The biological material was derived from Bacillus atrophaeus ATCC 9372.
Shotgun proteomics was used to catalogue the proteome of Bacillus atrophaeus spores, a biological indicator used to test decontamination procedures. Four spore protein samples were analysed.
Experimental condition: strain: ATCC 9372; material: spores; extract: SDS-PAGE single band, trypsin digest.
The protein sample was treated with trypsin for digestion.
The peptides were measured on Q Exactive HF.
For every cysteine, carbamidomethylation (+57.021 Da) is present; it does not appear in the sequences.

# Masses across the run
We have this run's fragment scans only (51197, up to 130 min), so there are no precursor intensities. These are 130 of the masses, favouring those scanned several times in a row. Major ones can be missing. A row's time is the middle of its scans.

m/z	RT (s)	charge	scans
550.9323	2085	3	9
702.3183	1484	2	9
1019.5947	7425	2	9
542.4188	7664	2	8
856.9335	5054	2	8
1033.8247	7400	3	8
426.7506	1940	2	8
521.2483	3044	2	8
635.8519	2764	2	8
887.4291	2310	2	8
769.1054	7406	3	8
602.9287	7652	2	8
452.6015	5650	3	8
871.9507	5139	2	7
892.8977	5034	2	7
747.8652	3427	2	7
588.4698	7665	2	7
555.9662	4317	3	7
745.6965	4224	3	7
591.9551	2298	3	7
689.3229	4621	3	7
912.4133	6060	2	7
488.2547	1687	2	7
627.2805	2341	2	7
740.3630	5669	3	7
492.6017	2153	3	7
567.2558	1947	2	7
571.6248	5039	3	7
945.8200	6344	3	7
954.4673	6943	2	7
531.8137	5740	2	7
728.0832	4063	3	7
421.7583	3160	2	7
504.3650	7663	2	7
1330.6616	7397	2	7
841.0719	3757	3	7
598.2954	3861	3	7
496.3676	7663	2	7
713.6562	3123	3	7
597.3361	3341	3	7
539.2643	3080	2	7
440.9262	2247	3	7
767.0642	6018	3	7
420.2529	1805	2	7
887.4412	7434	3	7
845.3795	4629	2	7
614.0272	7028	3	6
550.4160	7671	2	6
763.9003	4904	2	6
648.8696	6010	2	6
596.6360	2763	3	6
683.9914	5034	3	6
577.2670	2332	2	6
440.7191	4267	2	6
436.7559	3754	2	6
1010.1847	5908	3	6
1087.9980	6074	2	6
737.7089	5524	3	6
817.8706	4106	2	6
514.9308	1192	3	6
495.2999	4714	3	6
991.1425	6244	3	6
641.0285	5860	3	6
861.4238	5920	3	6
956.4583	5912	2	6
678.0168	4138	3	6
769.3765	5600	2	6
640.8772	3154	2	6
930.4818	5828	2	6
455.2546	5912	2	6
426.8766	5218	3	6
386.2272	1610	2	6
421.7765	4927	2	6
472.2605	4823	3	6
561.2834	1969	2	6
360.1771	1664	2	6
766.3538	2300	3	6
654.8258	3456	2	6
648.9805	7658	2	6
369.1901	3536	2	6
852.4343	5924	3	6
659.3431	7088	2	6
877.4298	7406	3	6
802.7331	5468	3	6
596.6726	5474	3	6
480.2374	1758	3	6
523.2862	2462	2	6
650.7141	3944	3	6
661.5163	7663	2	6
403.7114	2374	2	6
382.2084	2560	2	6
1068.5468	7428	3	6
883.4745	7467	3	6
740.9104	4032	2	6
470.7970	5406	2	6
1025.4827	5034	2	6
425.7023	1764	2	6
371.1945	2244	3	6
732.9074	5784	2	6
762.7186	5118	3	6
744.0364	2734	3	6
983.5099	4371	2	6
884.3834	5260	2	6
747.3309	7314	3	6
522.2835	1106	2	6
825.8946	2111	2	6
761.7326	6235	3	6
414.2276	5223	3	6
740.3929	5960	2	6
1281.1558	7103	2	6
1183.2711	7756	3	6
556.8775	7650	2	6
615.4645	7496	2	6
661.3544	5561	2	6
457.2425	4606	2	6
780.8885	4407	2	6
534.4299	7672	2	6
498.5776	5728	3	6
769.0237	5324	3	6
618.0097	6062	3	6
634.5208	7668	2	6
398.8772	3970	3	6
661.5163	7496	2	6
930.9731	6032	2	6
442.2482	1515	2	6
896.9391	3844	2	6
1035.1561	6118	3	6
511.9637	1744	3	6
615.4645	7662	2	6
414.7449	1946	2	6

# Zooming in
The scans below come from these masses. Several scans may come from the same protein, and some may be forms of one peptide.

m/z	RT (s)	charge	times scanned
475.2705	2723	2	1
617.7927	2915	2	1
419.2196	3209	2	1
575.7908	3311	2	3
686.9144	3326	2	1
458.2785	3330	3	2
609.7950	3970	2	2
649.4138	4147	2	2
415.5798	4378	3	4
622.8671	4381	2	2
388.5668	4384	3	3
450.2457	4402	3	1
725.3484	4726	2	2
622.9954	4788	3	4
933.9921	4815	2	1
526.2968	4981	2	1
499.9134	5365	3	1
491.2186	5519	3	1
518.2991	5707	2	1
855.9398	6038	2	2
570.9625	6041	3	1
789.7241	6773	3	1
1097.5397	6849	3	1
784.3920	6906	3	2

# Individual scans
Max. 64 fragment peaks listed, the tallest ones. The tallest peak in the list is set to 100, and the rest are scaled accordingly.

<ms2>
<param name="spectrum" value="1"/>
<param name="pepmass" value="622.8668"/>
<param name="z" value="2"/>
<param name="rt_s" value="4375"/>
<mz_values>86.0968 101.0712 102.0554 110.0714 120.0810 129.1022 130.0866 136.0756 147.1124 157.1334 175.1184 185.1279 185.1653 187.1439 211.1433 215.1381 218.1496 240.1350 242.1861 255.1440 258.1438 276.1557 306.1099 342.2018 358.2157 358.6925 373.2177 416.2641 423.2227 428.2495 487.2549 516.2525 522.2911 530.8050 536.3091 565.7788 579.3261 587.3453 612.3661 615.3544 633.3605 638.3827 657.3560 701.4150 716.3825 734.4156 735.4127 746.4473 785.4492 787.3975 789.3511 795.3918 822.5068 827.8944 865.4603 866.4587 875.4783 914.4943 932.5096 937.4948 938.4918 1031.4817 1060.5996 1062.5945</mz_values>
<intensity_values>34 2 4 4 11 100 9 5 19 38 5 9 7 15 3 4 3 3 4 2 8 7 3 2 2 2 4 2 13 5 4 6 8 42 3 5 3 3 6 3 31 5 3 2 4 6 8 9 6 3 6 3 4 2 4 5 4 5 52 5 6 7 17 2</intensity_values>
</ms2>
Candidate: AIKGELPLFEK (confident, 99%)
Protein: FAD dependent acyl-CoA dehydrogenase (BATR1942_14330, A0ABN3ZFG1)
Peak annotations: 147.1124 y1, 276.1557 y2, 423.2227 y3, 536.3091 y4, 633.3605 y5, 746.4473 y6, 875.4783 y7, 932.5096 y8, 1060.5996 y9, 530.8050 y9²⁺, 587.3453 y10²⁺, 185.1279 b2, 612.3661 b6, 822.5068 b8, 129.1022 y1-H2O, 130.0866 y1-NH3, 258.1438 y2-H2O, 615.3544 y5-H2O, 914.4943 y8-H2O, 522.2911 y9-NH3²⁺, 157.1334 a2, 211.1433 LP internal, 242.1861 IK internal, 428.2495 IKGE internal, 487.2549 PLFE internal, 86.0968 Imm-L/I, 102.0554 Imm-E, 120.0810 Imm-F
Apparently also in the isolation window: TGM[+15.9949]AMTFITPR, charge 2, m/z 621.31; its peaks: 175.1184 y1, 306.1099 b3, 373.2177 y3, 734.4156 y6, 865.4603 y7

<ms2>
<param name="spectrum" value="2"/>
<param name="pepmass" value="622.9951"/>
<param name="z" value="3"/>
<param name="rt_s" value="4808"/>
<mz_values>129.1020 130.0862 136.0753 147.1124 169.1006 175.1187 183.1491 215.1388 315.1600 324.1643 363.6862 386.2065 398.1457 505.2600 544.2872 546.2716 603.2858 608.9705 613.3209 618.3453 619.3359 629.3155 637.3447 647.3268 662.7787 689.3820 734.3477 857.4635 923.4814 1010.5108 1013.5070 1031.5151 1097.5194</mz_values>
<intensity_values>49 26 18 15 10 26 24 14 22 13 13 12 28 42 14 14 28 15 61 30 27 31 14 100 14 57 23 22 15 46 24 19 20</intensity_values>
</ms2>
Candidate: RQFNTPISSFALTQEK (confident, 99%)
Protein: FAD dependent acyl-CoA dehydrogenase (BATR1942_14330, A0ABN3ZFG1)
Peak annotations: 147.1124 y1, 505.2600 y4, 618.3453 y5, 689.3820 y6, 923.4814 y8, 1010.5108 y9, 546.2716 b4, 647.3268 b5, 324.1643 b5²⁺, 857.4635 b7, 1031.5151 b9, 129.1020 y1-H2O, 130.0862 y1-NH3, 386.2065 y3-H2O, 629.3155 b5-H2O, 315.1600 b5-H2O²⁺, 363.6862 b6-H2O²⁺, 1013.5070 b9-H2O, 215.1388 LT internal

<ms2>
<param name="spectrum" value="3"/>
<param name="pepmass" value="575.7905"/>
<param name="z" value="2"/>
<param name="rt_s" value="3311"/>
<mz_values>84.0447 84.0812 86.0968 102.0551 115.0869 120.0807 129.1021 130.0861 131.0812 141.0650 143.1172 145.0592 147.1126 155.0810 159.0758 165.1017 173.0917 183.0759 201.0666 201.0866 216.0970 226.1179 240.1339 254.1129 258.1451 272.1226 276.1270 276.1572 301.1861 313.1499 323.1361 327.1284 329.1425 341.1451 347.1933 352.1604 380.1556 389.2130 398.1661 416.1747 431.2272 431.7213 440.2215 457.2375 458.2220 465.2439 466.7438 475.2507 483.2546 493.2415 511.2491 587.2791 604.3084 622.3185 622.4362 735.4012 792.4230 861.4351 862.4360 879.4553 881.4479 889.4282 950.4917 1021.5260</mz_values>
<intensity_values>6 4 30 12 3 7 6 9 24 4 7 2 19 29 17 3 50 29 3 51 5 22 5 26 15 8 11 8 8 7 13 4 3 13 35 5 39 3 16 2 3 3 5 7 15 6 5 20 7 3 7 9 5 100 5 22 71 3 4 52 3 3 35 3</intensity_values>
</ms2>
Candidate: EAASGIFQAEK (confident, 99%)
Protein: FAD dependent acyl-CoA dehydrogenase (BATR1942_14330, A0ABN3ZFG1)
Peak annotations: 147.1126 y1, 276.1572 y2, 347.1933 y3, 475.2507 y4, 622.3185 y5, 735.4012 y6, 792.4230 y7, 879.4553 y8, 950.4917 y9, 1021.5260 y10, 201.0866 b2, 272.1226 b3, 416.1747 b5, 129.1021 y1-H2O, 130.0861 y1-NH3, 258.1451 y2-H2O, 457.2375 y4-H2O, 458.2220 y4-NH3, 604.3084 y5-H2O, 862.4360 y8-NH3, 431.2272 y8-H2O²⁺, 431.7213 y8-NH3²⁺, 466.7438 y9-H2O²⁺, 183.0759 b2-H2O, 254.1129 b3-H2O, 341.1451 b4-H2O, 398.1661 b5-H2O, 511.2491 b6-H2O, 102.0551 a1, 173.0917 a2, 131.0812 AS-CO internal, 141.0650 AS-H2O internal, 145.0592 SG internal, 159.0758 AS internal, 216.0970 ASG internal, 329.1425 QAE internal, 84.0447 Imm-E-H2O, 84.0812 Imm-K-NH3, 86.0968 Imm-L/I, 120.0807 Imm-F

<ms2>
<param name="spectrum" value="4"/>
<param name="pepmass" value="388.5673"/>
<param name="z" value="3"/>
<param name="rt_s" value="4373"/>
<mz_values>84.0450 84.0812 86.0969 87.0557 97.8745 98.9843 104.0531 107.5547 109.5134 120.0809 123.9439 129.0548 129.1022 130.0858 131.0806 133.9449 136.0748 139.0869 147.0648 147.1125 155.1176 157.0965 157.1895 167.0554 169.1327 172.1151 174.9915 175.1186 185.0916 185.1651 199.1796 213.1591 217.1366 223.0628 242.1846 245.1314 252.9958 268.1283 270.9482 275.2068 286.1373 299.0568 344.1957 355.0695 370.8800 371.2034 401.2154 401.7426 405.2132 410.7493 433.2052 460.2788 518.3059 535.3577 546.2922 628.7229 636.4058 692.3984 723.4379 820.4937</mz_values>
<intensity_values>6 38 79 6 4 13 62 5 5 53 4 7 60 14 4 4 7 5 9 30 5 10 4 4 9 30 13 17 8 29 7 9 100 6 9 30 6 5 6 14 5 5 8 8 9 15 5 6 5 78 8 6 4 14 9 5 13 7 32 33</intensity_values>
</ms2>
Candidate: MIVPSTFLKK (confident, 99%)
Protein: FAD dependent acyl-CoA dehydrogenase (BATR1942_14330, A0ABN3ZFG1)
Peak annotations: 147.1125 y1, 275.2068 y2, 535.3577 y4, 636.4058 y5, 723.4379 y6, 820.4937 y7, 410.7493 y7²⁺, 460.2788 y8²⁺, 245.1314 b2, 344.1957 b3, 129.1022 y1-H2O, 130.0858 y1-NH3, 401.7426 y7-H2O²⁺, 217.1366 a2, 157.0965 PS-CO internal, 185.0916 PS internal, 185.1651 IV-CO internal, 213.1591 IV internal, 242.1846 LK internal, 268.1283 PST-H2O internal, 286.1373 PST internal, 433.2052 PSTF internal, 546.2922 PSTFL internal, 84.0812 Imm-K-NH3, 86.0969 Imm-L/I, 104.0531 Imm-M, 120.0809 Imm-F

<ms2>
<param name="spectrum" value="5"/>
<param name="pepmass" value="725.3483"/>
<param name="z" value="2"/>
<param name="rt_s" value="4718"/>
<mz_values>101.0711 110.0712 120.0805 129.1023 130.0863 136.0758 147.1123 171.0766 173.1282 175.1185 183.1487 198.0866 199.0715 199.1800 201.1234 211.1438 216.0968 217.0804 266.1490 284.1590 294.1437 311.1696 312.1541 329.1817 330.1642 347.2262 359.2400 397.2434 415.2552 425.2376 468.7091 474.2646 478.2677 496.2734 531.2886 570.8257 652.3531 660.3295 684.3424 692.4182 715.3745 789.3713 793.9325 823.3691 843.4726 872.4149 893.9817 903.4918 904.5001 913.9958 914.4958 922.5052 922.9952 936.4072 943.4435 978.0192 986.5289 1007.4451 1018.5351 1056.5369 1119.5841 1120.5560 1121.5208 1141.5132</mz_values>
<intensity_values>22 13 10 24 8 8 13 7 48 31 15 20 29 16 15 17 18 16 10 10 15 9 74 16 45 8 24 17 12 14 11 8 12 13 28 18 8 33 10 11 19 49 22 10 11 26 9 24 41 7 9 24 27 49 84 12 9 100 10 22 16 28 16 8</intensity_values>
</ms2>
Candidate: ESLIAM[+15.9949]EEGDALR (confident, 99%)
Protein: FAD dependent acyl-CoA dehydrogenase (BATR1942_14330, A0ABN3ZFG1)
Peak annotations: 175.1185 y1, 359.2400 y3, 474.2646 y4, 531.2886 y5, 660.3295 y6, 789.3713 y7, 936.4072 y8, 468.7091 y8²⁺, 1007.4451 y9, 217.0804 b2, 330.1642 b3, 872.4149 y8-CH4SO, 943.4435 y9-CH4SO, 199.0715 b2-H2O, 312.1541 b3-H2O, 425.2376 b4-H2O, 496.2734 b5-H2O
Apparently also in the isolation window: QSITNPNTIMSIK, charge 2, m/z 723.88; its peaks: 147.1123 y1, 216.0968 b2, 329.1817 b3, 347.2262 y3, 478.2677 y4, 903.4918 y8

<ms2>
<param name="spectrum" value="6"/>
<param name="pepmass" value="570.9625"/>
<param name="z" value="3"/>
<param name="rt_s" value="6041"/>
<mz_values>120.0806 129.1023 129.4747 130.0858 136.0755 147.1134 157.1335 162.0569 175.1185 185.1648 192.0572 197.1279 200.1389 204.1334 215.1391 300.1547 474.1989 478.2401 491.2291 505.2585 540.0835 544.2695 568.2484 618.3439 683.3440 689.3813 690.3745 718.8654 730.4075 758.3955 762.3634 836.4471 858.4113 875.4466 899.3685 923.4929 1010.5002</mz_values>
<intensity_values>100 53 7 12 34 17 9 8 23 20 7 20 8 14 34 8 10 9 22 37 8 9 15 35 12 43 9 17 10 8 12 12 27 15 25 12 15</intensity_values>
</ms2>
Relative to scan 2, the neutral mass is about 156.10 Da lighter. Recurring here: scan 2's y1, y4, y5, y6, y8 and y9. Shifted by that mass: scan 2's b5 to 491.2291 (b4 here).
Candidate: QFNTPISSFALTQEK (confident, 99%)
Protein: FAD dependent acyl-CoA dehydrogenase (BATR1942_14330, A0ABN3ZFG1)
Peak annotations: 147.1134 y1, 505.2585 y4, 618.3439 y5, 689.3813 y6, 836.4471 y7, 923.4929 y8, 1010.5002 y9, 491.2291 b4, 129.1023 y1-H2O, 130.0858 y1-NH3, 474.1989 b4-NH3, 683.3440 b6-H2O, 858.4113 b8-NH3, 197.1279 LT-H2O internal, 215.1391 LT internal, 120.0806 Imm-F

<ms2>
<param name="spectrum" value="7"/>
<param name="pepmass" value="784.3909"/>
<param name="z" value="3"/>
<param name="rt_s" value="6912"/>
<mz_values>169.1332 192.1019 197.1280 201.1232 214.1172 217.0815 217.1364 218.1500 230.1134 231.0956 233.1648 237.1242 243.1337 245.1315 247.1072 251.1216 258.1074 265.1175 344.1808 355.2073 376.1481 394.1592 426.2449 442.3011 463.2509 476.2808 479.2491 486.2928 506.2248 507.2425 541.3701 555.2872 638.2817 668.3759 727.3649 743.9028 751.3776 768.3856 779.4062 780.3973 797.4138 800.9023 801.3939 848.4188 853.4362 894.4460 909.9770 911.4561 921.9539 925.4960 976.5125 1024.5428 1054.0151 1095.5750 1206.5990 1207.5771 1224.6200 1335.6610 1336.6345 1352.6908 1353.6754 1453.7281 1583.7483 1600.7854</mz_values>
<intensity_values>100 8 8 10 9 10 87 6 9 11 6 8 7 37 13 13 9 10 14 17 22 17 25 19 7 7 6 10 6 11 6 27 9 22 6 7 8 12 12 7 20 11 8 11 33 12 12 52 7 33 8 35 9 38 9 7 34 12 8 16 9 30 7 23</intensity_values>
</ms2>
Candidate: LMYTEIFTQEALNEIEAHAK (confident, 99%)
Protein: FAD dependent acyl-CoA dehydrogenase (BATR1942_14330, A0ABN3ZFG1)
Peak annotations: 218.1500 y2, 355.2073 y3, 426.2449 y4, 555.2872 y5, 668.3759 y6, 797.4138 y7, 911.4561 y8, 1024.5428 y9, 1095.5750 y10, 1224.6200 y11, 1352.6908 y12, 1453.7281 y13, 727.3649 y13²⁺, 1600.7854 y14, 800.9023 y14²⁺, 921.9539 y16²⁺, 1054.0151 y18²⁺, 245.1315 b2, 638.2817 b5, 751.3776 b6, 201.1232 y2-NH3, 779.4062 y7-H2O, 780.3973 y7-NH3, 1206.5990 y11-H2O, 1207.5771 y11-NH3, 1335.6610 y12-NH3, 1583.7483 y14-NH3, 217.1364 a2, 230.1134 TQ internal, 231.0956 TE internal, 237.1242 YT-CO internal, 243.1337 EI internal, 247.1072 YT-H2O internal, 258.1074 QE internal, 265.1175 YT internal, 344.1808 TEI internal, 376.1481 YTE-H2O internal, 394.1592 YTE internal, 506.2248 FTQE internal, 507.2425 YTEI internal

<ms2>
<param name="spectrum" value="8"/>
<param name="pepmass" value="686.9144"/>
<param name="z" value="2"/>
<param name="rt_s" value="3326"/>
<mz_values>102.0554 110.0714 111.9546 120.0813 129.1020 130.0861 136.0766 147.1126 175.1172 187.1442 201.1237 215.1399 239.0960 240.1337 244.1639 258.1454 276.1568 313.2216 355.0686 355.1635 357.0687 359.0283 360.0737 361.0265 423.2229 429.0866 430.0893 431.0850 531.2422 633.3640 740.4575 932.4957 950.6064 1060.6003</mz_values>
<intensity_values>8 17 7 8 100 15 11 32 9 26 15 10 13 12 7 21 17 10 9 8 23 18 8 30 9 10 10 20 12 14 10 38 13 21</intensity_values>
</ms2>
Relative to scan 1, the neutral mass is about 128.10 Da heavier. Recurring here: scan 1's y1, y2, y3, y5, y8 and y9. Shifted by that mass: scan 1's b2 to 313.2216 (b3 here), b6 to 740.4575 (b7 here), b8 to 950.6064 (b9 here).
Candidate: KAIKGELPLFEK (confident, 99%)
Protein: FAD dependent acyl-CoA dehydrogenase (BATR1942_14330, A0ABN3ZFG1)
Peak annotations: 147.1126 y1, 276.1568 y2, 423.2229 y3, 633.3640 y5, 932.4957 y8, 1060.6003 y9, 313.2216 b3, 740.4575 b7, 950.6064 b9, 129.1020 y1-H2O, 130.0861 y1-NH3, 258.1454 y2-H2O, 102.0554 Imm-E, 120.0813 Imm-F

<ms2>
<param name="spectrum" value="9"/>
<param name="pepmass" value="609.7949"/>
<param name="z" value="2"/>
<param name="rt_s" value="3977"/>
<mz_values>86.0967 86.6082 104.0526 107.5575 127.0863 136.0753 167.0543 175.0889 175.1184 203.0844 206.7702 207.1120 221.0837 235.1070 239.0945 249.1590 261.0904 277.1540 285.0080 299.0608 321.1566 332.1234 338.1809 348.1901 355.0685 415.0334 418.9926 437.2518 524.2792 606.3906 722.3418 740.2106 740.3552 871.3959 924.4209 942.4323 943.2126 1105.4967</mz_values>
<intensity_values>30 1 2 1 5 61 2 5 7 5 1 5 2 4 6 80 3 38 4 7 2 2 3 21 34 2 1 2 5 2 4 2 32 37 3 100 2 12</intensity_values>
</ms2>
Candidate: LYAMESSVYR (confident, 99%)
Protein: FAD dependent acyl-CoA dehydrogenase (BATR1942_14330, A0ABN3ZFG1)
Peak annotations: 175.1184 y1, 338.1809 y2, 437.2518 y3, 524.2792 y4, 740.3552 y6, 871.3959 y7, 942.4323 y8, 1105.4967 y9, 277.1540 b2, 348.1901 b3, 321.1566 y2-NH3, 722.3418 y6-H2O, 924.4209 y8-H2O, 249.1590 a2, 175.0889 AM-CO internal, 203.0844 AM internal, 207.1120 YA-CO internal, 235.1070 YA internal, 261.0904 ME internal, 86.0967 Imm-L/I, 104.0526 Imm-M, 136.0753 Imm-Y

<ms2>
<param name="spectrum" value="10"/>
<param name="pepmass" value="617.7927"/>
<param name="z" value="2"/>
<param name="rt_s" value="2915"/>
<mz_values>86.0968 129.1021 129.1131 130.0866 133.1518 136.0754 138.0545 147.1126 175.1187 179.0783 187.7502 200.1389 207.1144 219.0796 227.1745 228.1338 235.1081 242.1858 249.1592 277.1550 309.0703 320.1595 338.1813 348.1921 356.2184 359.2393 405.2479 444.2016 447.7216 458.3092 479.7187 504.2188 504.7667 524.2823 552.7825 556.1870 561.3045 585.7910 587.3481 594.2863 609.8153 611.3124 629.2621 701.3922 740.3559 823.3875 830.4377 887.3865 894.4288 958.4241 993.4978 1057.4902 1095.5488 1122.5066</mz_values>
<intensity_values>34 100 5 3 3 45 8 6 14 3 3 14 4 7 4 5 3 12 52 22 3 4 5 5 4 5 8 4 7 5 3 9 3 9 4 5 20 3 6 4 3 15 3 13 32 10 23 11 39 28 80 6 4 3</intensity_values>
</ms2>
Compared with scan 9, the neutral mass is about 16.00 Da heavier. The peaks in common include that scan's b2, b3, y1, y2, y4 and y6. Shifted by that mass: scan 9's y7 to 887.3865, y8 to 958.4241.
Candidate: LYAM[+15.9949]ESSVYR (confident, 99%)
Protein: FAD dependent acyl-CoA dehydrogenase (BATR1942_14330, A0ABN3ZFG1)
Peak annotations: 175.1187 y1, 338.1813 y2, 524.2823 y4, 611.3124 y5, 740.3559 y6, 887.3865 y7, 444.2016 y7²⁺, 958.4241 y8, 479.7187 y8²⁺, 277.1550 b2, 348.1921 b3, 594.2863 y5-NH3, 894.4288 y8-CH4SO, 447.7216 y8-CH4SO²⁺, 1057.4902 y9-CH4SO, 249.1592 a2, 585.7910 prec-CH4SO²⁺, 86.0968 Imm-L/I, 129.1131 Imm-R, 136.0754 Imm-Y

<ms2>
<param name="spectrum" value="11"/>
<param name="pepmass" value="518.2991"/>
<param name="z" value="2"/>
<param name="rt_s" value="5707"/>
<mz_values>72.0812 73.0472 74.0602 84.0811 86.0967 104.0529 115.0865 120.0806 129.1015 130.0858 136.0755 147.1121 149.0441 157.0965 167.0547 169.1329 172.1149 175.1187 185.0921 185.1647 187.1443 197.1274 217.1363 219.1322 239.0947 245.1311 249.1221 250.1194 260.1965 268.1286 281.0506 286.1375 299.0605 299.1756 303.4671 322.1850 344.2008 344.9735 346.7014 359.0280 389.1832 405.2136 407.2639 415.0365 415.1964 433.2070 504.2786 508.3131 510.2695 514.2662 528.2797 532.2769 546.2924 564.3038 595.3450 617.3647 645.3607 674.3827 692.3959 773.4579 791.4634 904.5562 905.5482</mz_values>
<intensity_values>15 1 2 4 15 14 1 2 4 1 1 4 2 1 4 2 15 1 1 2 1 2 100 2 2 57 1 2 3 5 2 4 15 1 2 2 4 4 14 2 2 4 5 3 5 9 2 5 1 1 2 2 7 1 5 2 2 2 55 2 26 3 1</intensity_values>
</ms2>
Relative to scan 4, the neutral mass is about 128.10 Da lighter. The peaks in common include that scan's b2, b3 and y1. Shifted by that mass, divided by the ion's charge: scan 4's y4 to 407.2639 (y3 here), y5 to 508.3131 (y4 here), y6 to 595.3450 (y5 here), y7 to 692.3959 (y6 here), y7²⁺ to 346.7014 (y6²⁺ here).
Candidate: MIVPSTFLK (confident, 99%)
Protein: FAD dependent acyl-CoA dehydrogenase (BATR1942_14330, A0ABN3ZFG1)
Peak annotations: 147.1121 y1, 260.1965 y2, 407.2639 y3, 508.3131 y4, 595.3450 y5, 692.3959 y6, 346.7014 y6²⁺, 791.4634 y7, 904.5562 y8, 245.1311 b2, 344.2008 b3, 528.2797 b5, 129.1015 y1-H2O, 130.0858 y1-NH3, 674.3827 y6-H2O, 773.4579 y7-H2O, 510.2695 b5-H2O, 217.1363 a2, 157.0965 PS-CO internal, 169.1329 VP-CO internal, 185.0921 PS internal, 197.1274 VP internal, 249.1221 TF internal, 268.1286 PST-H2O internal, 286.1375 PST internal, 433.2070 PSTF internal, 546.2924 PSTFL internal, 72.0812 Imm-V, 74.0602 Imm-T, 84.0811 Imm-K-NH3, 86.0967 Imm-L/I, 104.0529 Imm-M, 120.0806 Imm-F

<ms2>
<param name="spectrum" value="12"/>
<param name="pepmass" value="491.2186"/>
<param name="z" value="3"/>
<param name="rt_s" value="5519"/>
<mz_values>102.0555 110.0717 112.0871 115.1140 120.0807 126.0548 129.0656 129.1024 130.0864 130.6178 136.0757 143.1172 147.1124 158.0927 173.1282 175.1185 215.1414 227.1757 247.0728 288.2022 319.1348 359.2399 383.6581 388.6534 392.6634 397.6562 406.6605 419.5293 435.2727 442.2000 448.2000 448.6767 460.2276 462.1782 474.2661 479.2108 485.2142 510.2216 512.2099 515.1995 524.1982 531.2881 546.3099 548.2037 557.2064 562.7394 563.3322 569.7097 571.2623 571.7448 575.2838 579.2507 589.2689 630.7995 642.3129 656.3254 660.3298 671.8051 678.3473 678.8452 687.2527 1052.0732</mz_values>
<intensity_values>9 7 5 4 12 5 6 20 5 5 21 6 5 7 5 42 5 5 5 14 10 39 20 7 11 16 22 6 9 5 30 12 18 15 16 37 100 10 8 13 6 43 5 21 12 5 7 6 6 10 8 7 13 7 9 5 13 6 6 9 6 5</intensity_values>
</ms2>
Relative to scan 5, the neutral mass is about 21.95 Da heavier. The peaks in common include scan 5's y1, y3, y4, y5 and y6.
Candidate: ESLIAMEEGDALR with a calcium ion in place of two protons (+37.947 Da); the site is not settled (fairly confident, 90%)
Protein: FAD dependent acyl-CoA dehydrogenase (BATR1942_14330, A0ABN3ZFG1)
Peak annotations: 175.1185 y1, 288.2022 y2, 359.2399 y3, 474.2661 y4, 531.2881 y5, 660.3298 y6, 515.1995 y9²⁺, 571.7448 y10²⁺, 671.8051 y12²⁺, 448.2000 y12³⁺, 158.0927 y1-NH3, 642.3129 y6-H2O, 562.7394 y10-H2O²⁺, 102.0555 a1, 485.2142 prec-H2O³⁺, 227.1757 LI internal, 112.0871 Imm-R-NH3

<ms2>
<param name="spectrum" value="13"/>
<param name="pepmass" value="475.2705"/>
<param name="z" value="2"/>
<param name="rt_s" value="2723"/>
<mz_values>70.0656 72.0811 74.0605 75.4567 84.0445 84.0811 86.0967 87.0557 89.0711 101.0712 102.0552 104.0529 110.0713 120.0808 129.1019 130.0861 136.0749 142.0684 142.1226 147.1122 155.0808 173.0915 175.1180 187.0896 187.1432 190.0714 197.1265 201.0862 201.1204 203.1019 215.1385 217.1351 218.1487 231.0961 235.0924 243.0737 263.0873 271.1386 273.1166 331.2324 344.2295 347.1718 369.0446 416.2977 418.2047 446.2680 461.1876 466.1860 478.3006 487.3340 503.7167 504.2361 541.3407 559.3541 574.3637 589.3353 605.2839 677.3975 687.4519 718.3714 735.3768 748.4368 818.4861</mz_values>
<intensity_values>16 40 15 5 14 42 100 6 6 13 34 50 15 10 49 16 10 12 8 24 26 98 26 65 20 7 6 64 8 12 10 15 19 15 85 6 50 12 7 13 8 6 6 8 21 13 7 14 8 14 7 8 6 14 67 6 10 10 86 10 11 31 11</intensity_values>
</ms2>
Candidate: MMLSALRK (confident, 99%)
Protein: FAD dependent acyl-CoA dehydrogenase (BATR1942_14330, A0ABN3ZFG1)
Peak annotations: 147.1122 y1, 416.2977 y3, 487.3340 y4, 574.3637 y5, 687.4519 y6, 344.2295 y6²⁺, 818.4861 y7, 263.0873 b2, 129.1019 y1-H2O, 130.0861 y1-NH3, 235.0924 a2, 84.0811 Imm-K-NH3, 86.0967 Imm-L/I, 104.0529 Imm-M

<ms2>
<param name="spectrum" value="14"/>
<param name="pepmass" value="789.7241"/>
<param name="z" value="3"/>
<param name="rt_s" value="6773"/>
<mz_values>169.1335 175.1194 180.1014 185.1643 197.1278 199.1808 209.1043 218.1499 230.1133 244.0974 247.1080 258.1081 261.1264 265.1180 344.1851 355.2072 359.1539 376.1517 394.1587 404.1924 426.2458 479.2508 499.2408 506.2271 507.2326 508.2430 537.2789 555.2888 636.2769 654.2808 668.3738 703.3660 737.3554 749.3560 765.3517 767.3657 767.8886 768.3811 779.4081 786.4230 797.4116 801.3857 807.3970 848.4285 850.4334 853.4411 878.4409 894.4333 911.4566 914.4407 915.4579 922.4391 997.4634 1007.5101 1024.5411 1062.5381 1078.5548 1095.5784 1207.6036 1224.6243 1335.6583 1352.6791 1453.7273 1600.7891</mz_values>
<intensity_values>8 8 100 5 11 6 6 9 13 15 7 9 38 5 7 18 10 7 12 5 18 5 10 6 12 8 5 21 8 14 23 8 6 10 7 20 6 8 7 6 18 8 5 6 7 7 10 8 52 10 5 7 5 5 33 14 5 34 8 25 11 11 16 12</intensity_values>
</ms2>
Compared with scan 7, the neutral mass is about 16.00 Da heavier. The peaks in common include scan 7's y7, y8, y9, y10, y11, y12, y13 and y14. Moved by the same mass: that scan's b2 to 261.1264, b5 to 654.2808, b6 to 767.3657.
Candidate: LM[+15.9949]YTEIFTQEALNEIEAHAK (confident, 99%)
Protein: FAD dependent acyl-CoA dehydrogenase (BATR1942_14330, A0ABN3ZFG1)
Peak annotations: 218.1499 y2, 355.2072 y3, 426.2458 y4, 555.2888 y5, 668.3738 y6, 797.4116 y7, 911.4566 y8, 1024.5411 y9, 1095.5784 y10, 1224.6243 y11, 1352.6791 y12, 1453.7273 y13, 1600.7891 y14, 261.1264 b2, 654.2808 b5, 767.3657 b6, 914.4407 b7, 537.2789 y5-H2O, 779.4081 y7-H2O, 894.4333 y8-NH3, 1007.5101 y9-NH3, 1078.5548 y10-NH3, 1207.6036 y11-NH3, 1335.6583 y12-NH3, 197.1278 b2-CH4SO, 703.3660 b6-CH4SO, 749.3560 b6-H2O, 850.4334 b7-CH4SO, 997.4634 b8-H2O, 209.1043 AH internal, 230.1133 TQ internal, 247.1080 YT-H2O internal, 258.1081 QE internal, 265.1180 YT internal, 359.1539 TQE internal, 376.1517 YTE-H2O internal, 394.1587 YTE internal, 506.2271 FTQE internal

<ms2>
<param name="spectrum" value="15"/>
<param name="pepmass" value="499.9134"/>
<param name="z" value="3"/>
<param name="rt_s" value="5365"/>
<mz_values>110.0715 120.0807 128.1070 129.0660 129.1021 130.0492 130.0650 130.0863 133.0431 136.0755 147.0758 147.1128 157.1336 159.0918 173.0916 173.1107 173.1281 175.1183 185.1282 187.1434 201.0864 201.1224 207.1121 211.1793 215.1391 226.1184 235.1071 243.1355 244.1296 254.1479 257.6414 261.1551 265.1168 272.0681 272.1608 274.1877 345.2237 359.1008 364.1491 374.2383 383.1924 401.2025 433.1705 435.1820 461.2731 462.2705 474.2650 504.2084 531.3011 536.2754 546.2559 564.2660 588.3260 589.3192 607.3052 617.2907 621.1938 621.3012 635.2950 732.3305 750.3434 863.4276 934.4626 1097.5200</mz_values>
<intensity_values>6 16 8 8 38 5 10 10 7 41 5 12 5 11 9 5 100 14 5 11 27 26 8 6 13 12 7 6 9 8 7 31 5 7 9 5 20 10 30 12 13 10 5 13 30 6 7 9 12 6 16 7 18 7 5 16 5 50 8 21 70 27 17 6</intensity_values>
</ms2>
Candidate: SIAEYAIECSLNK (confident, 99%)
Protein: FAD dependent acyl-CoA dehydrogenase (BATR1942_14330, A0ABN3ZFG1)
Peak annotations: 147.1128 y1, 261.1551 y2, 374.2383 y3, 461.2731 y4, 621.3012 y5, 750.3434 y6, 863.4276 y7, 934.4626 y8, 1097.5200 y9, 201.1224 b2, 272.1608 b3, 401.2025 b4, 564.2660 b5, 635.2950 b6, 129.1021 y1-H2O, 130.0863 y1-NH3, 244.1296 y2-NH3, 732.3305 y6-H2O, 254.1479 b3-H2O, 383.1924 b4-H2O, 546.2559 b5-H2O, 617.2907 b6-H2O, 173.1281 a2, 607.3052 a6, 157.1336 IA-CO internal, 173.0916 AE-CO internal, 185.1282 IA internal, 201.0864 AE internal, 207.1121 YA-CO internal, 215.1391 IE-CO internal, 235.1071 YA internal, 243.1355 IE internal, 364.1491 AEY internal, 133.0431 Imm-C(cam), 136.0755 Imm-Y

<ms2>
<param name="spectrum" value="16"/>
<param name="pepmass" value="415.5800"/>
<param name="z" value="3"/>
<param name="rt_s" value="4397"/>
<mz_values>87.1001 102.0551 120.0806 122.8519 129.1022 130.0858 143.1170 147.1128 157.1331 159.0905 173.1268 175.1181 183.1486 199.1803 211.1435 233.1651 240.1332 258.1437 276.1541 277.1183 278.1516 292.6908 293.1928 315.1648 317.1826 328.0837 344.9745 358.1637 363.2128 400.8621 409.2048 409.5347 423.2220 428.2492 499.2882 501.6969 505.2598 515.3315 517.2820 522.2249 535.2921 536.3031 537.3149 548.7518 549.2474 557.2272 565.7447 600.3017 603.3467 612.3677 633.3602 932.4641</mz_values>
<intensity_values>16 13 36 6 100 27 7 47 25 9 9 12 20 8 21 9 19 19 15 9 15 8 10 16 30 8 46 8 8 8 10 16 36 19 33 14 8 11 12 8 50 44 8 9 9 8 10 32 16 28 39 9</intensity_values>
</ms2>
The same neutral mass as scan 1, at another charge and at about the same time. Recurring here: that scan's b6, y1, y2, y3, y4 and y5.
Candidate: AIKGELPLFEK (confident, 99%)
Protein: FAD dependent acyl-CoA dehydrogenase (BATR1942_14330, A0ABN3ZFG1)
Peak annotations: 147.1128 y1, 276.1541 y2, 423.2220 y3, 536.3031 y4, 633.3602 y5, 317.1826 y5²⁺, 499.2882 b5, 612.3677 b6, 129.1022 y1-H2O, 130.0858 y1-NH3, 258.1437 y2-H2O, 157.1331 a2, 315.1648 KGE internal, 428.2492 IKGE internal, 102.0551 Imm-E, 120.0806 Imm-F

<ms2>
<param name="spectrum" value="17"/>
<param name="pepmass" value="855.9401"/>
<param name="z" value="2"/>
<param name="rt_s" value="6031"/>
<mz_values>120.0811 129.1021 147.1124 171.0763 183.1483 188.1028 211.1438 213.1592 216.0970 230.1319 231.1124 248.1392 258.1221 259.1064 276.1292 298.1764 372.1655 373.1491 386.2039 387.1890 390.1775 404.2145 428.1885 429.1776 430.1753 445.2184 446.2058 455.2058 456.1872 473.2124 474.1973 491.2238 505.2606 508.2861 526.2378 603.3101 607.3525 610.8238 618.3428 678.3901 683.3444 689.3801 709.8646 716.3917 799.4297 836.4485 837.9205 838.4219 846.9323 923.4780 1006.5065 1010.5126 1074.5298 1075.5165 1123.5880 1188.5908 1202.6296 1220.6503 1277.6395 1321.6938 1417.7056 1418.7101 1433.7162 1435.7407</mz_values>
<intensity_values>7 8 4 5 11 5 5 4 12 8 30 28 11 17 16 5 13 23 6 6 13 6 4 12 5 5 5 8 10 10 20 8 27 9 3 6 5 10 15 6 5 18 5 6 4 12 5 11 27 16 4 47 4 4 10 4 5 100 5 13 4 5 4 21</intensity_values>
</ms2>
The same neutral mass as scan 6, at another charge and at about the same time. Recurring here: scan 6's b4, y1, y4, y5, y6, y7, y8 and y9.
Candidate: QFNTPISSFALTQEK (confident, 99%)
Protein: FAD dependent acyl-CoA dehydrogenase (BATR1942_14330, A0ABN3ZFG1)
Peak annotations: 147.1124 y1, 404.2145 y3, 505.2606 y4, 618.3428 y5, 689.3801 y6, 836.4485 y7, 923.4780 y8, 1010.5126 y9, 1123.5880 y10, 1220.6503 y11, 610.8238 y11²⁺, 1321.6938 y12, 390.1775 b3, 491.2238 b4, 129.1021 y1-H2O, 386.2039 y3-H2O, 387.1890 y3-NH3, 1202.6296 y11-H2O, 709.8646 y13-NH3²⁺, 258.1221 b2-H2O, 259.1064 b2-NH3, 372.1655 b3-H2O, 373.1491 b3-NH3, 473.2124 b4-H2O, 474.1973 b4-NH3, 683.3444 b6-H2O, 1075.5165 b10-H2O, 1188.5908 b11-H2O, 1417.7056 b13-H2O, 248.1392 a2, 846.9323 prec-H2O²⁺, 183.1483 PI-CO internal, 188.1028 NT-CO internal, 211.1438 PI internal, 216.0970 NT internal, 298.1764 PIS internal, 603.3101 PISSFA internal, 120.0811 Imm-F, 1418.7101 b13-H2O M+1

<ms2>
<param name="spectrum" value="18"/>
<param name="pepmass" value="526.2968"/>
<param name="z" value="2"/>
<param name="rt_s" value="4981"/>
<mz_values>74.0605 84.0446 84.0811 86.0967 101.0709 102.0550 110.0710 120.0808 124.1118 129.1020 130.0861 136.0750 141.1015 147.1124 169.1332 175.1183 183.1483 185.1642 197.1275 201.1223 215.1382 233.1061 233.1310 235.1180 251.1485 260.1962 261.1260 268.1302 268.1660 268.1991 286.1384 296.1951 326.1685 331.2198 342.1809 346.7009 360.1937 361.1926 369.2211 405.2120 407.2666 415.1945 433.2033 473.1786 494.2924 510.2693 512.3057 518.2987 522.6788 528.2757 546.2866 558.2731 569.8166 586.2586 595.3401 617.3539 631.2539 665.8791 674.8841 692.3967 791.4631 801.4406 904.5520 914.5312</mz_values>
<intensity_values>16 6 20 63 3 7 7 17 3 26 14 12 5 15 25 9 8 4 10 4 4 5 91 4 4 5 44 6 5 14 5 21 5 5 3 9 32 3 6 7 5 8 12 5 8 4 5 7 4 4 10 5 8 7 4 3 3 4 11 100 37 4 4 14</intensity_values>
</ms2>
Relative to scan 11, this peptide measures about 16.00 Da heavier. The peaks in common include that scan's y1, y2, y3, y5, y6, y6²⁺, y7 and y8. Shifted by that mass: that scan's b2 to 261.1260, b3 to 360.1937.
Candidate: M[+15.9949]IVPSTFLK (confident, 99%)
Protein: FAD dependent acyl-CoA dehydrogenase (BATR1942_14330, A0ABN3ZFG1)
Peak annotations: 147.1124 y1, 260.1962 y2, 407.2666 y3, 595.3401 y5, 692.3967 y6, 346.7009 y6²⁺, 791.4631 y7, 904.5520 y8, 261.1260 b2, 360.1937 b3, 129.1020 y1-H2O, 130.0861 y1-NH3, 197.1275 b2-CH4SO, 296.1951 b3-CH4SO, 342.1809 b3-H2O, 233.1310 a2, 494.2924 prec-CH4SO²⁺, 268.1302 PST-H2O internal, 286.1384 PST internal, 546.2866 PSTFL internal, 74.0605 Imm-T, 84.0811 Imm-K-NH3, 86.0967 Imm-L/I, 120.0808 Imm-F

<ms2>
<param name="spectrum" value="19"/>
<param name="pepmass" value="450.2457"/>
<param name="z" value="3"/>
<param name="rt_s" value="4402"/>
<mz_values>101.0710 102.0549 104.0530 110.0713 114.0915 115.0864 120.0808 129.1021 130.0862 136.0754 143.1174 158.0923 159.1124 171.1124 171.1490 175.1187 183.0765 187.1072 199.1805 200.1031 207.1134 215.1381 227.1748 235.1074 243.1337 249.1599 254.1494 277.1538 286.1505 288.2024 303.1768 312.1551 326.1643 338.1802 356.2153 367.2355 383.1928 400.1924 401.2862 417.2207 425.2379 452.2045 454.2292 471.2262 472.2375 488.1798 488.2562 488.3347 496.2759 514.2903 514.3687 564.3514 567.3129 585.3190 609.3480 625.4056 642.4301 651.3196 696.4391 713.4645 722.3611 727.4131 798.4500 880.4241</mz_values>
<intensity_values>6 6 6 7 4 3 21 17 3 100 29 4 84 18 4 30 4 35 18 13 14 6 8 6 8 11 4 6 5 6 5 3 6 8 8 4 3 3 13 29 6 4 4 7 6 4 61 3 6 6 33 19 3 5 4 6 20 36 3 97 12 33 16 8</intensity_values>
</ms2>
Candidate: IIELSAAYANQR (confident, 99%)
Protein: FAD dependent acyl-CoA dehydrogenase (BATR1942_14330, A0ABN3ZFG1)
Peak annotations: 175.1187 y1, 303.1768 y2, 417.2207 y3, 488.2562 y4, 651.3196 y5, 326.1643 y5²⁺, 722.3611 y6, 880.4241 y8, 227.1748 b2, 356.2153 b3, 158.0923 y1-NH3, 286.1505 y2-NH3, 400.1924 y3-NH3, 471.2262 y4-NH3, 199.1805 a2, 101.0710 Imm-Q, 102.0549 Imm-E, 136.0754 Imm-Y

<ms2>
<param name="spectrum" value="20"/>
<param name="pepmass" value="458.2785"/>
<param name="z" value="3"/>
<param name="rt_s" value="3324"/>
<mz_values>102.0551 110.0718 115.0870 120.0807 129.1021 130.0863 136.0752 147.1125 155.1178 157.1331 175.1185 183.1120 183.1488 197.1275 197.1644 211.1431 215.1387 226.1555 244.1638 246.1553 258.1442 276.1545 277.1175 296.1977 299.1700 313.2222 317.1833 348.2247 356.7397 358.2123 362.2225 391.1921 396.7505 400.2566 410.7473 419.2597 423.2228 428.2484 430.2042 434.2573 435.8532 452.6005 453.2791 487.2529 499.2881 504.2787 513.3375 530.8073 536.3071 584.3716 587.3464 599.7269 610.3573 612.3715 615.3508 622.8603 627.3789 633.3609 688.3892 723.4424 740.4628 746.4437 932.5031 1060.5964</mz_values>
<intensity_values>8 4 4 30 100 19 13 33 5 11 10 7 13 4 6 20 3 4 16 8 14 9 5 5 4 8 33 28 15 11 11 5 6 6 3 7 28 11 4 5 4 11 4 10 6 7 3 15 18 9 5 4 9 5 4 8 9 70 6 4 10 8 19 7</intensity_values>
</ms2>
Same neutral mass as scan 8, in a different charge state and at about the same time. Recurring here: that scan's b3, b7, y1, y2, y3, y5, y8 and y9.
Candidate: KAIKGELPLFEK (confident, 99%)
Protein: FAD dependent acyl-CoA dehydrogenase (BATR1942_14330, A0ABN3ZFG1)
Peak annotations: 147.1125 y1, 276.1545 y2, 423.2228 y3, 536.3071 y4, 633.3609 y5, 317.1833 y5²⁺, 746.4437 y6, 932.5031 y8, 1060.5964 y9, 530.8073 y9²⁺, 587.3464 y10²⁺, 622.8603 y11²⁺, 313.2222 b3, 627.3789 b6, 740.4628 b7, 419.2597 b8²⁺, 129.1021 y1-H2O, 130.0863 y1-NH3, 258.1442 y2-H2O, 615.3508 y5-H2O, 183.1120 b2-NH3, 296.1977 b3-NH3, 610.3573 b6-NH3, 723.4424 b7-NH3, 362.2225 b7-NH3²⁺, 410.7473 b8-NH3²⁺, 452.6005 prec-NH3³⁺, 183.1488 LP-CO internal, 211.1431 LP internal, 277.1175 FE internal, 358.2123 PLF internal, 428.2484 IKGE internal, 487.2529 PLFE internal, 102.0551 Imm-E, 120.0807 Imm-F

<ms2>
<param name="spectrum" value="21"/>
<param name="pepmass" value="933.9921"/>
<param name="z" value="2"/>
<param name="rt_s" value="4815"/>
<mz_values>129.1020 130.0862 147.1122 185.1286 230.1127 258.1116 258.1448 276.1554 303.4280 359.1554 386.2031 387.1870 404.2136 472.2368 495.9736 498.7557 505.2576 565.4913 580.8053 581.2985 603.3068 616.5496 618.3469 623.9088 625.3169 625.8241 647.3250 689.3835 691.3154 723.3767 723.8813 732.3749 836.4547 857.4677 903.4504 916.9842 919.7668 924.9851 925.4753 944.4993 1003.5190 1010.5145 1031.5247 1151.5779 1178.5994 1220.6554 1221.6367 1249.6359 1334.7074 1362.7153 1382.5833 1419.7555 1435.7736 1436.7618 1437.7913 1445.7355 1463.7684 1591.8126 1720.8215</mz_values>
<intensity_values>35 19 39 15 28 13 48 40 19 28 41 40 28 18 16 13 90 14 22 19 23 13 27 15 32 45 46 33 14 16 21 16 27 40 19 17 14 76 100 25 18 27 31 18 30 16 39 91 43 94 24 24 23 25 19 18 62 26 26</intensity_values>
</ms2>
Same neutral mass as scan 2, at another charge and at about the same time. Shared peaks include that scan's b5, b7, b9, y1, y4, y5, y6 and y9.
Candidate: RQFNTPISSFALTQEK (confident, 99%)
Protein: FAD dependent acyl-CoA dehydrogenase (BATR1942_14330, A0ABN3ZFG1)
Peak annotations: 147.1122 y1, 276.1554 y2, 404.2136 y3, 505.2576 y4, 618.3469 y5, 689.3835 y6, 836.4547 y7, 1010.5145 y9, 1220.6554 y11, 647.3250 b5, 857.4677 b7, 944.4993 b8, 1031.5247 b9, 1178.5994 b10, 1249.6359 b11, 625.3169 b11²⁺, 1362.7153 b12, 1463.7684 b13, 732.3749 b13²⁺, 1591.8126 b14, 129.1020 y1-H2O, 130.0862 y1-NH3, 258.1448 y2-H2O, 386.2031 y3-H2O, 387.1870 y3-NH3, 580.8053 b10-H2O²⁺, 581.2985 b10-NH3²⁺, 1445.7355 b13-H2O, 723.3767 b13-H2O²⁺, 723.8813 b13-NH3²⁺, 1221.6367 a11, 1435.7736 a13, 924.9851 prec-H2O²⁺, 925.4753 prec-NH3²⁺, 185.1286 AL internal, 230.1127 TQ internal, 359.1554 TQE internal, 472.2368 LTQE internal, 625.8241 b11²⁺ M+1

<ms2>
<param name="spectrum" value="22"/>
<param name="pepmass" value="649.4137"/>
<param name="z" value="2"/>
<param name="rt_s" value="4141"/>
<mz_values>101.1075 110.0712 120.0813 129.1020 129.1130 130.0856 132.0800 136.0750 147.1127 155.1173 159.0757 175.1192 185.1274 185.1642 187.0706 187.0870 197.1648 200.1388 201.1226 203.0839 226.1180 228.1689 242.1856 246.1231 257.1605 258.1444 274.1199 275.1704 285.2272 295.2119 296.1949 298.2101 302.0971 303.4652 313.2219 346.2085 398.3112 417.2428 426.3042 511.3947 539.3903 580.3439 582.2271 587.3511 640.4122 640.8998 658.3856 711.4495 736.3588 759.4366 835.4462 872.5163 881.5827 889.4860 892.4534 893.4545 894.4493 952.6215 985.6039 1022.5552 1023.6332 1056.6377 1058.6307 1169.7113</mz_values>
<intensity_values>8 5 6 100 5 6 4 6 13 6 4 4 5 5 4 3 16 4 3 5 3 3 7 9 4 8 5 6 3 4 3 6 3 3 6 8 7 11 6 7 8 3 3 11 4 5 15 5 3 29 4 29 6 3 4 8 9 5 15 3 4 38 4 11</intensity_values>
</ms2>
Candidate: KIALLTAGLAAQK (confident, 99%)
Protein: FAD dependent acyl-CoA dehydrogenase (BATR1942_14330, A0ABN3ZFG1)
Peak annotations: 147.1127 y1, 275.1704 y2, 346.2085 y3, 417.2428 y4, 587.3511 y6, 658.3856 y7, 759.4366 y8, 872.5163 y9, 985.6039 y10, 1056.6377 y11, 1169.7113 y12, 242.1856 b2, 313.2219 b3, 426.3042 b4, 539.3903 b5, 881.5827 b9, 952.6215 b10, 129.1020 y1-H2O, 130.0856 y1-NH3, 257.1605 y2-H2O, 258.1444 y2-NH3, 295.2119 b3-H2O, 296.1949 b3-NH3, 101.1075 a1, 285.2272 a3, 398.3112 a4, 511.3947 a5, 640.4122 prec-H2O²⁺, 640.8998 prec-NH3²⁺, 185.1274 IA internal, 298.2101 IAL internal

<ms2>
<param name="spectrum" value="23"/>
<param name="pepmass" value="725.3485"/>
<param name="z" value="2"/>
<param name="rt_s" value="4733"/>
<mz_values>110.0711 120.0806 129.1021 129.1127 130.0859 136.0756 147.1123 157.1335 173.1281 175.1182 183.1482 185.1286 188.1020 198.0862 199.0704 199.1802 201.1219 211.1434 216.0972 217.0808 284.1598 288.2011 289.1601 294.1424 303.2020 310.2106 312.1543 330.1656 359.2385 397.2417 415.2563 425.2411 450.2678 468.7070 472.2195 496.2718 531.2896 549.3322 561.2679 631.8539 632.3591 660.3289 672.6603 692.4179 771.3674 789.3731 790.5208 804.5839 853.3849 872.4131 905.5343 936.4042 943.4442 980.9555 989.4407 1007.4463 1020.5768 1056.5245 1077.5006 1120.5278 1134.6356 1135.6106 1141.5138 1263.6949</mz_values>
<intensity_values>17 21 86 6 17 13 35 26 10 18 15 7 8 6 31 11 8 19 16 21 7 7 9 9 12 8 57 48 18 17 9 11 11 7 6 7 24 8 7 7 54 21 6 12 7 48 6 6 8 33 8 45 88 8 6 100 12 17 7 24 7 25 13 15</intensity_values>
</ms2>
Same precursor as scan 5 and at about the same time. The peaks in common include scan 5's y1, y3, y5, y6, y7, y8, y8²⁺ and y9.
Candidate: ESLIAM[+15.9949]EEGDALR (confident, 99%)
Protein: FAD dependent acyl-CoA dehydrogenase (BATR1942_14330, A0ABN3ZFG1)
Peak annotations: 175.1182 y1, 288.2011 y2, 359.2385 y3, 531.2896 y5, 660.3289 y6, 789.3731 y7, 936.4042 y8, 468.7070 y8²⁺, 1007.4463 y9, 1120.5278 y10, 217.0808 b2, 330.1656 b3, 771.3674 y7-H2O, 872.4131 y8-CH4SO, 943.4442 y9-CH4SO, 989.4407 y9-H2O, 1056.5245 y10-CH4SO, 199.0704 b2-H2O, 312.1543 b3-H2O, 425.2411 b4-H2O, 496.2718 b5-H2O, 129.1127 Imm-R

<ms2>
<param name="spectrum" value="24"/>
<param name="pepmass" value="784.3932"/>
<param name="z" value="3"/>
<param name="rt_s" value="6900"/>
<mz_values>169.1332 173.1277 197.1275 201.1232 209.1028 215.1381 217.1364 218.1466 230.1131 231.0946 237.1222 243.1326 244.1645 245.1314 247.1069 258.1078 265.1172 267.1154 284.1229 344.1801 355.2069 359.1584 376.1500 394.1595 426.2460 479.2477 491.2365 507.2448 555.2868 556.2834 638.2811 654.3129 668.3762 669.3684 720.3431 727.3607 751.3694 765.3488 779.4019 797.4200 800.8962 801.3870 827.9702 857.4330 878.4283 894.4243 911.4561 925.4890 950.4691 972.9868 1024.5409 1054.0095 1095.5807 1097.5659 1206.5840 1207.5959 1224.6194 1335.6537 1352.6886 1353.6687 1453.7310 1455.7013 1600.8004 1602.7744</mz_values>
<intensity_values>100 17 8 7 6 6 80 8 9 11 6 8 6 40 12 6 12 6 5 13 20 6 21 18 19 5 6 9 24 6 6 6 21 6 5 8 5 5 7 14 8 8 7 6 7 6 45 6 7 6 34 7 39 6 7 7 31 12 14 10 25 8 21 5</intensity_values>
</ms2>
Same precursor as scan 7 and at about the same time. Shared peaks include that scan's y10, y11, y12, y13, y13²⁺, y14, y14²⁺ and y18²⁺.
Candidate: LMYTEIFTQEALNEIEAHAK (confident, 99%)
Protein: FAD dependent acyl-CoA dehydrogenase (BATR1942_14330, A0ABN3ZFG1)
Peak annotations: 218.1466 y2, 355.2069 y3, 426.2460 y4, 555.2868 y5, 668.3762 y6, 797.4200 y7, 911.4561 y8, 1024.5409 y9, 1095.5807 y10, 1224.6194 y11, 1352.6886 y12, 1453.7310 y13, 727.3607 y13²⁺, 1600.8004 y14, 800.8962 y14²⁺, 857.4330 y15²⁺, 1054.0095 y18²⁺, 245.1314 b2, 638.2811 b5, 751.3694 b6, 201.1232 y2-NH3, 779.4019 y7-H2O, 894.4243 y8-NH3, 1207.5959 y11-NH3, 1335.6537 y12-NH3, 491.2365 b4-H2O, 217.1364 a2, 209.1028 AH internal, 215.1381 EI-CO internal, 230.1131 TQ internal, 237.1222 YT-CO internal, 243.1326 EI internal, 247.1069 YT-H2O internal, 258.1078 QE internal, 265.1172 YT internal, 344.1801 TEI internal, 359.1584 TQE internal, 376.1500 YTE-H2O internal, 394.1595 YTE internal, 507.2448 YTEI internal

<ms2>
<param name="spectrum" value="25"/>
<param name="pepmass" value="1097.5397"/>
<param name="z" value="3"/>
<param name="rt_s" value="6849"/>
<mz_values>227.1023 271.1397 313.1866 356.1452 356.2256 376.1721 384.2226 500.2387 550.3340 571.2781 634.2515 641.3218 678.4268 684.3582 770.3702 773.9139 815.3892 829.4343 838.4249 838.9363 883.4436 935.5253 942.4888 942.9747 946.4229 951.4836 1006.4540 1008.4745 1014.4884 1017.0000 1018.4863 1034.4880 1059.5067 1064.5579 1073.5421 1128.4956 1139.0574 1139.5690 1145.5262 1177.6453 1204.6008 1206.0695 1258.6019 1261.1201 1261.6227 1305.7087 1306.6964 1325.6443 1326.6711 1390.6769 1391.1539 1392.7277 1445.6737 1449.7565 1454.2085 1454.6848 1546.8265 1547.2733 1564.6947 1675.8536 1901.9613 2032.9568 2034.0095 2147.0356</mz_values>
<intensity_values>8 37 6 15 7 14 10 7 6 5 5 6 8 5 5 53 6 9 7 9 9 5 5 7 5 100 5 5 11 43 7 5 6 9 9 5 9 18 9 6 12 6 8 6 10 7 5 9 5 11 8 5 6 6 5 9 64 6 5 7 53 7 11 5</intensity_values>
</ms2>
Candidate: AQALQEELMMLMPEEPGSGALEQEKYIVR (confident, 99%)
Protein: FAD dependent acyl-CoA dehydrogenase (BATR1942_14330, A0ABN3ZFG1)
Peak annotations: 550.3340 y4, 678.4268 y5, 935.5253 y7, 1064.5579 y8, 1177.6453 y9, 1305.7087 y11, 1392.7277 y12, 1449.7565 y13, 1546.8265 y14, 773.9139 y14²⁺, 1675.8536 y15, 838.4249 y15²⁺, 1901.9613 y17, 951.4836 y17²⁺, 1017.0000 y18²⁺, 1073.5421 y19²⁺, 1139.0574 y20²⁺, 1204.6008 y21²⁺, 1261.1201 y22²⁺, 1325.6443 y23²⁺, 1454.2085 y25²⁺, 271.1397 b3, 384.2226 b4, 641.3218 b6, 770.3702 b7, 883.4436 b8, 1014.4884 b9, 1145.5262 b10, 1258.6019 b11, 829.4343 y15-H2O²⁺, 942.4888 y17-H2O²⁺, 942.9747 y17-NH3²⁺, 1008.4745 y18-NH3²⁺, 1445.6737 y25-NH3²⁺, 1128.4956 b10-NH3, 356.2256 a4, 227.1023 PE internal, 313.1866 QAL internal, 356.1452 PEE internal, 376.1721 LMM internal, 1139.5690 y20²⁺ M+1, 1261.6227 y22²⁺ M+1

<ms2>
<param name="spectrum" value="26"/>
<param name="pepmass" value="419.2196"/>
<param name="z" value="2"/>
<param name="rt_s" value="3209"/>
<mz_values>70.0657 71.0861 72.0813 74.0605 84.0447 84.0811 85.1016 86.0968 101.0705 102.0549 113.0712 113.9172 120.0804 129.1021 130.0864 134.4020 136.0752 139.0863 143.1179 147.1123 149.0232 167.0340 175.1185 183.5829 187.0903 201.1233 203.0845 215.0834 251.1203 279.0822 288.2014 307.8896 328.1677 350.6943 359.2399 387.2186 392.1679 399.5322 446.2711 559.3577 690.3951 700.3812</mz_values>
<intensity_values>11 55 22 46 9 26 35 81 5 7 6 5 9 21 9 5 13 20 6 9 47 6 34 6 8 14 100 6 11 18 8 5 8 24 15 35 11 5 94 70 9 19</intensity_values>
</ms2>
Candidate: M[+15.9949]MLSALR (fairly confident, 95%)
Protein: FAD dependent acyl-CoA dehydrogenase (BATR1942_14330, A0ABN3ZFG1)
Peak annotations: 175.1185 y1, 288.2014 y2, 359.2399 y3, 446.2711 y4, 559.3577 y5, 690.3951 y6, 279.0822 b2, 392.1679 b3, 215.0834 b2-CH4SO, 328.1677 b3-CH4SO, 387.2186 prec-CH4SO²⁺, 86.0968 Imm-L/I

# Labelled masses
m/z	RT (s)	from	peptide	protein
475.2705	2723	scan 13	MMLSALRK	FAD dependent acyl-CoA dehydrogenase (A0ABN3ZFG1)
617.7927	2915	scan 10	LYAM[+15.9949]ESSVYR	FAD dependent acyl-CoA dehydrogenase (A0ABN3ZFG1)
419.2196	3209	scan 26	M[+15.9949]MLSALR	FAD dependent acyl-CoA dehydrogenase (A0ABN3ZFG1)
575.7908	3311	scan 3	EAASGIFQAEK	FAD dependent acyl-CoA dehydrogenase (A0ABN3ZFG1)
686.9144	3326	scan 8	KAIKGELPLFEK	FAD dependent acyl-CoA dehydrogenase (A0ABN3ZFG1)
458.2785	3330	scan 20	KAIKGELPLFEK	FAD dependent acyl-CoA dehydrogenase (A0ABN3ZFG1)
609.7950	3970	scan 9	LYAMESSVYR	FAD dependent acyl-CoA dehydrogenase (A0ABN3ZFG1)
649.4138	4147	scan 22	KIALLTAGLAAQK	FAD dependent acyl-CoA dehydrogenase (A0ABN3ZFG1)
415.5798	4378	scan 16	AIKGELPLFEK	FAD dependent acyl-CoA dehydrogenase (A0ABN3ZFG1)
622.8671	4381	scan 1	AIKGELPLFEK	FAD dependent acyl-CoA dehydrogenase (A0ABN3ZFG1)
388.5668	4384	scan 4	MIVPSTFLKK	FAD dependent acyl-CoA dehydrogenase (A0ABN3ZFG1)
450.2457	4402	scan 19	IIELSAAYANQR	FAD dependent acyl-CoA dehydrogenase (A0ABN3ZFG1)
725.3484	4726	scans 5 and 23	ESLIAM[+15.9949]EEGDALR	FAD dependent acyl-CoA dehydrogenase (A0ABN3ZFG1)
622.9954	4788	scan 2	RQFNTPISSFALTQEK	FAD dependent acyl-CoA dehydrogenase (A0ABN3ZFG1)
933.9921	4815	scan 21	RQFNTPISSFALTQEK	FAD dependent acyl-CoA dehydrogenase (A0ABN3ZFG1)
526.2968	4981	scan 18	M[+15.9949]IVPSTFLK	FAD dependent acyl-CoA dehydrogenase (A0ABN3ZFG1)
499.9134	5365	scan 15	SIAEYAIECSLNK	FAD dependent acyl-CoA dehydrogenase (A0ABN3ZFG1)
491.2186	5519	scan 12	ESLIAMEEGDALR plus a calcium ion in place of two protons (+37.947 Da), site not determined	FAD dependent acyl-CoA dehydrogenase (A0ABN3ZFG1)
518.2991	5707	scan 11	MIVPSTFLK	FAD dependent acyl-CoA dehydrogenase (A0ABN3ZFG1)
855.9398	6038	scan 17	QFNTPISSFALTQEK	FAD dependent acyl-CoA dehydrogenase (A0ABN3ZFG1)
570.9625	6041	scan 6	QFNTPISSFALTQEK	FAD dependent acyl-CoA dehydrogenase (A0ABN3ZFG1)
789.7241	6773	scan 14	LM[+15.9949]YTEIFTQEALNEIEAHAK	FAD dependent acyl-CoA dehydrogenase (A0ABN3ZFG1)
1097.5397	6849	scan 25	AQALQEELMMLMPEEPGSGALEQEKYIVR	FAD dependent acyl-CoA dehydrogenase (A0ABN3ZFG1)
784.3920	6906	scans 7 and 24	LMYTEIFTQEALNEIEAHAK	FAD dependent acyl-CoA dehydrogenase (A0ABN3ZFG1)

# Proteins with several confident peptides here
- Scans 1, 2, 3, 4, 5, 6, 7, 8, 9, 10, 11, 12, 13, 14, 15, 16, 17, 18, 19, 20, 21, 22, 23, 24, 25 and 26: 16 peptides of FAD dependent acyl-CoA dehydrogenase (BATR1942_14330, A0ABN3ZFG1). These scans cover residues 280-307, 315-324, 350-362, 413-462, 466-478, 526-566 and 581-591 of its 594 residues.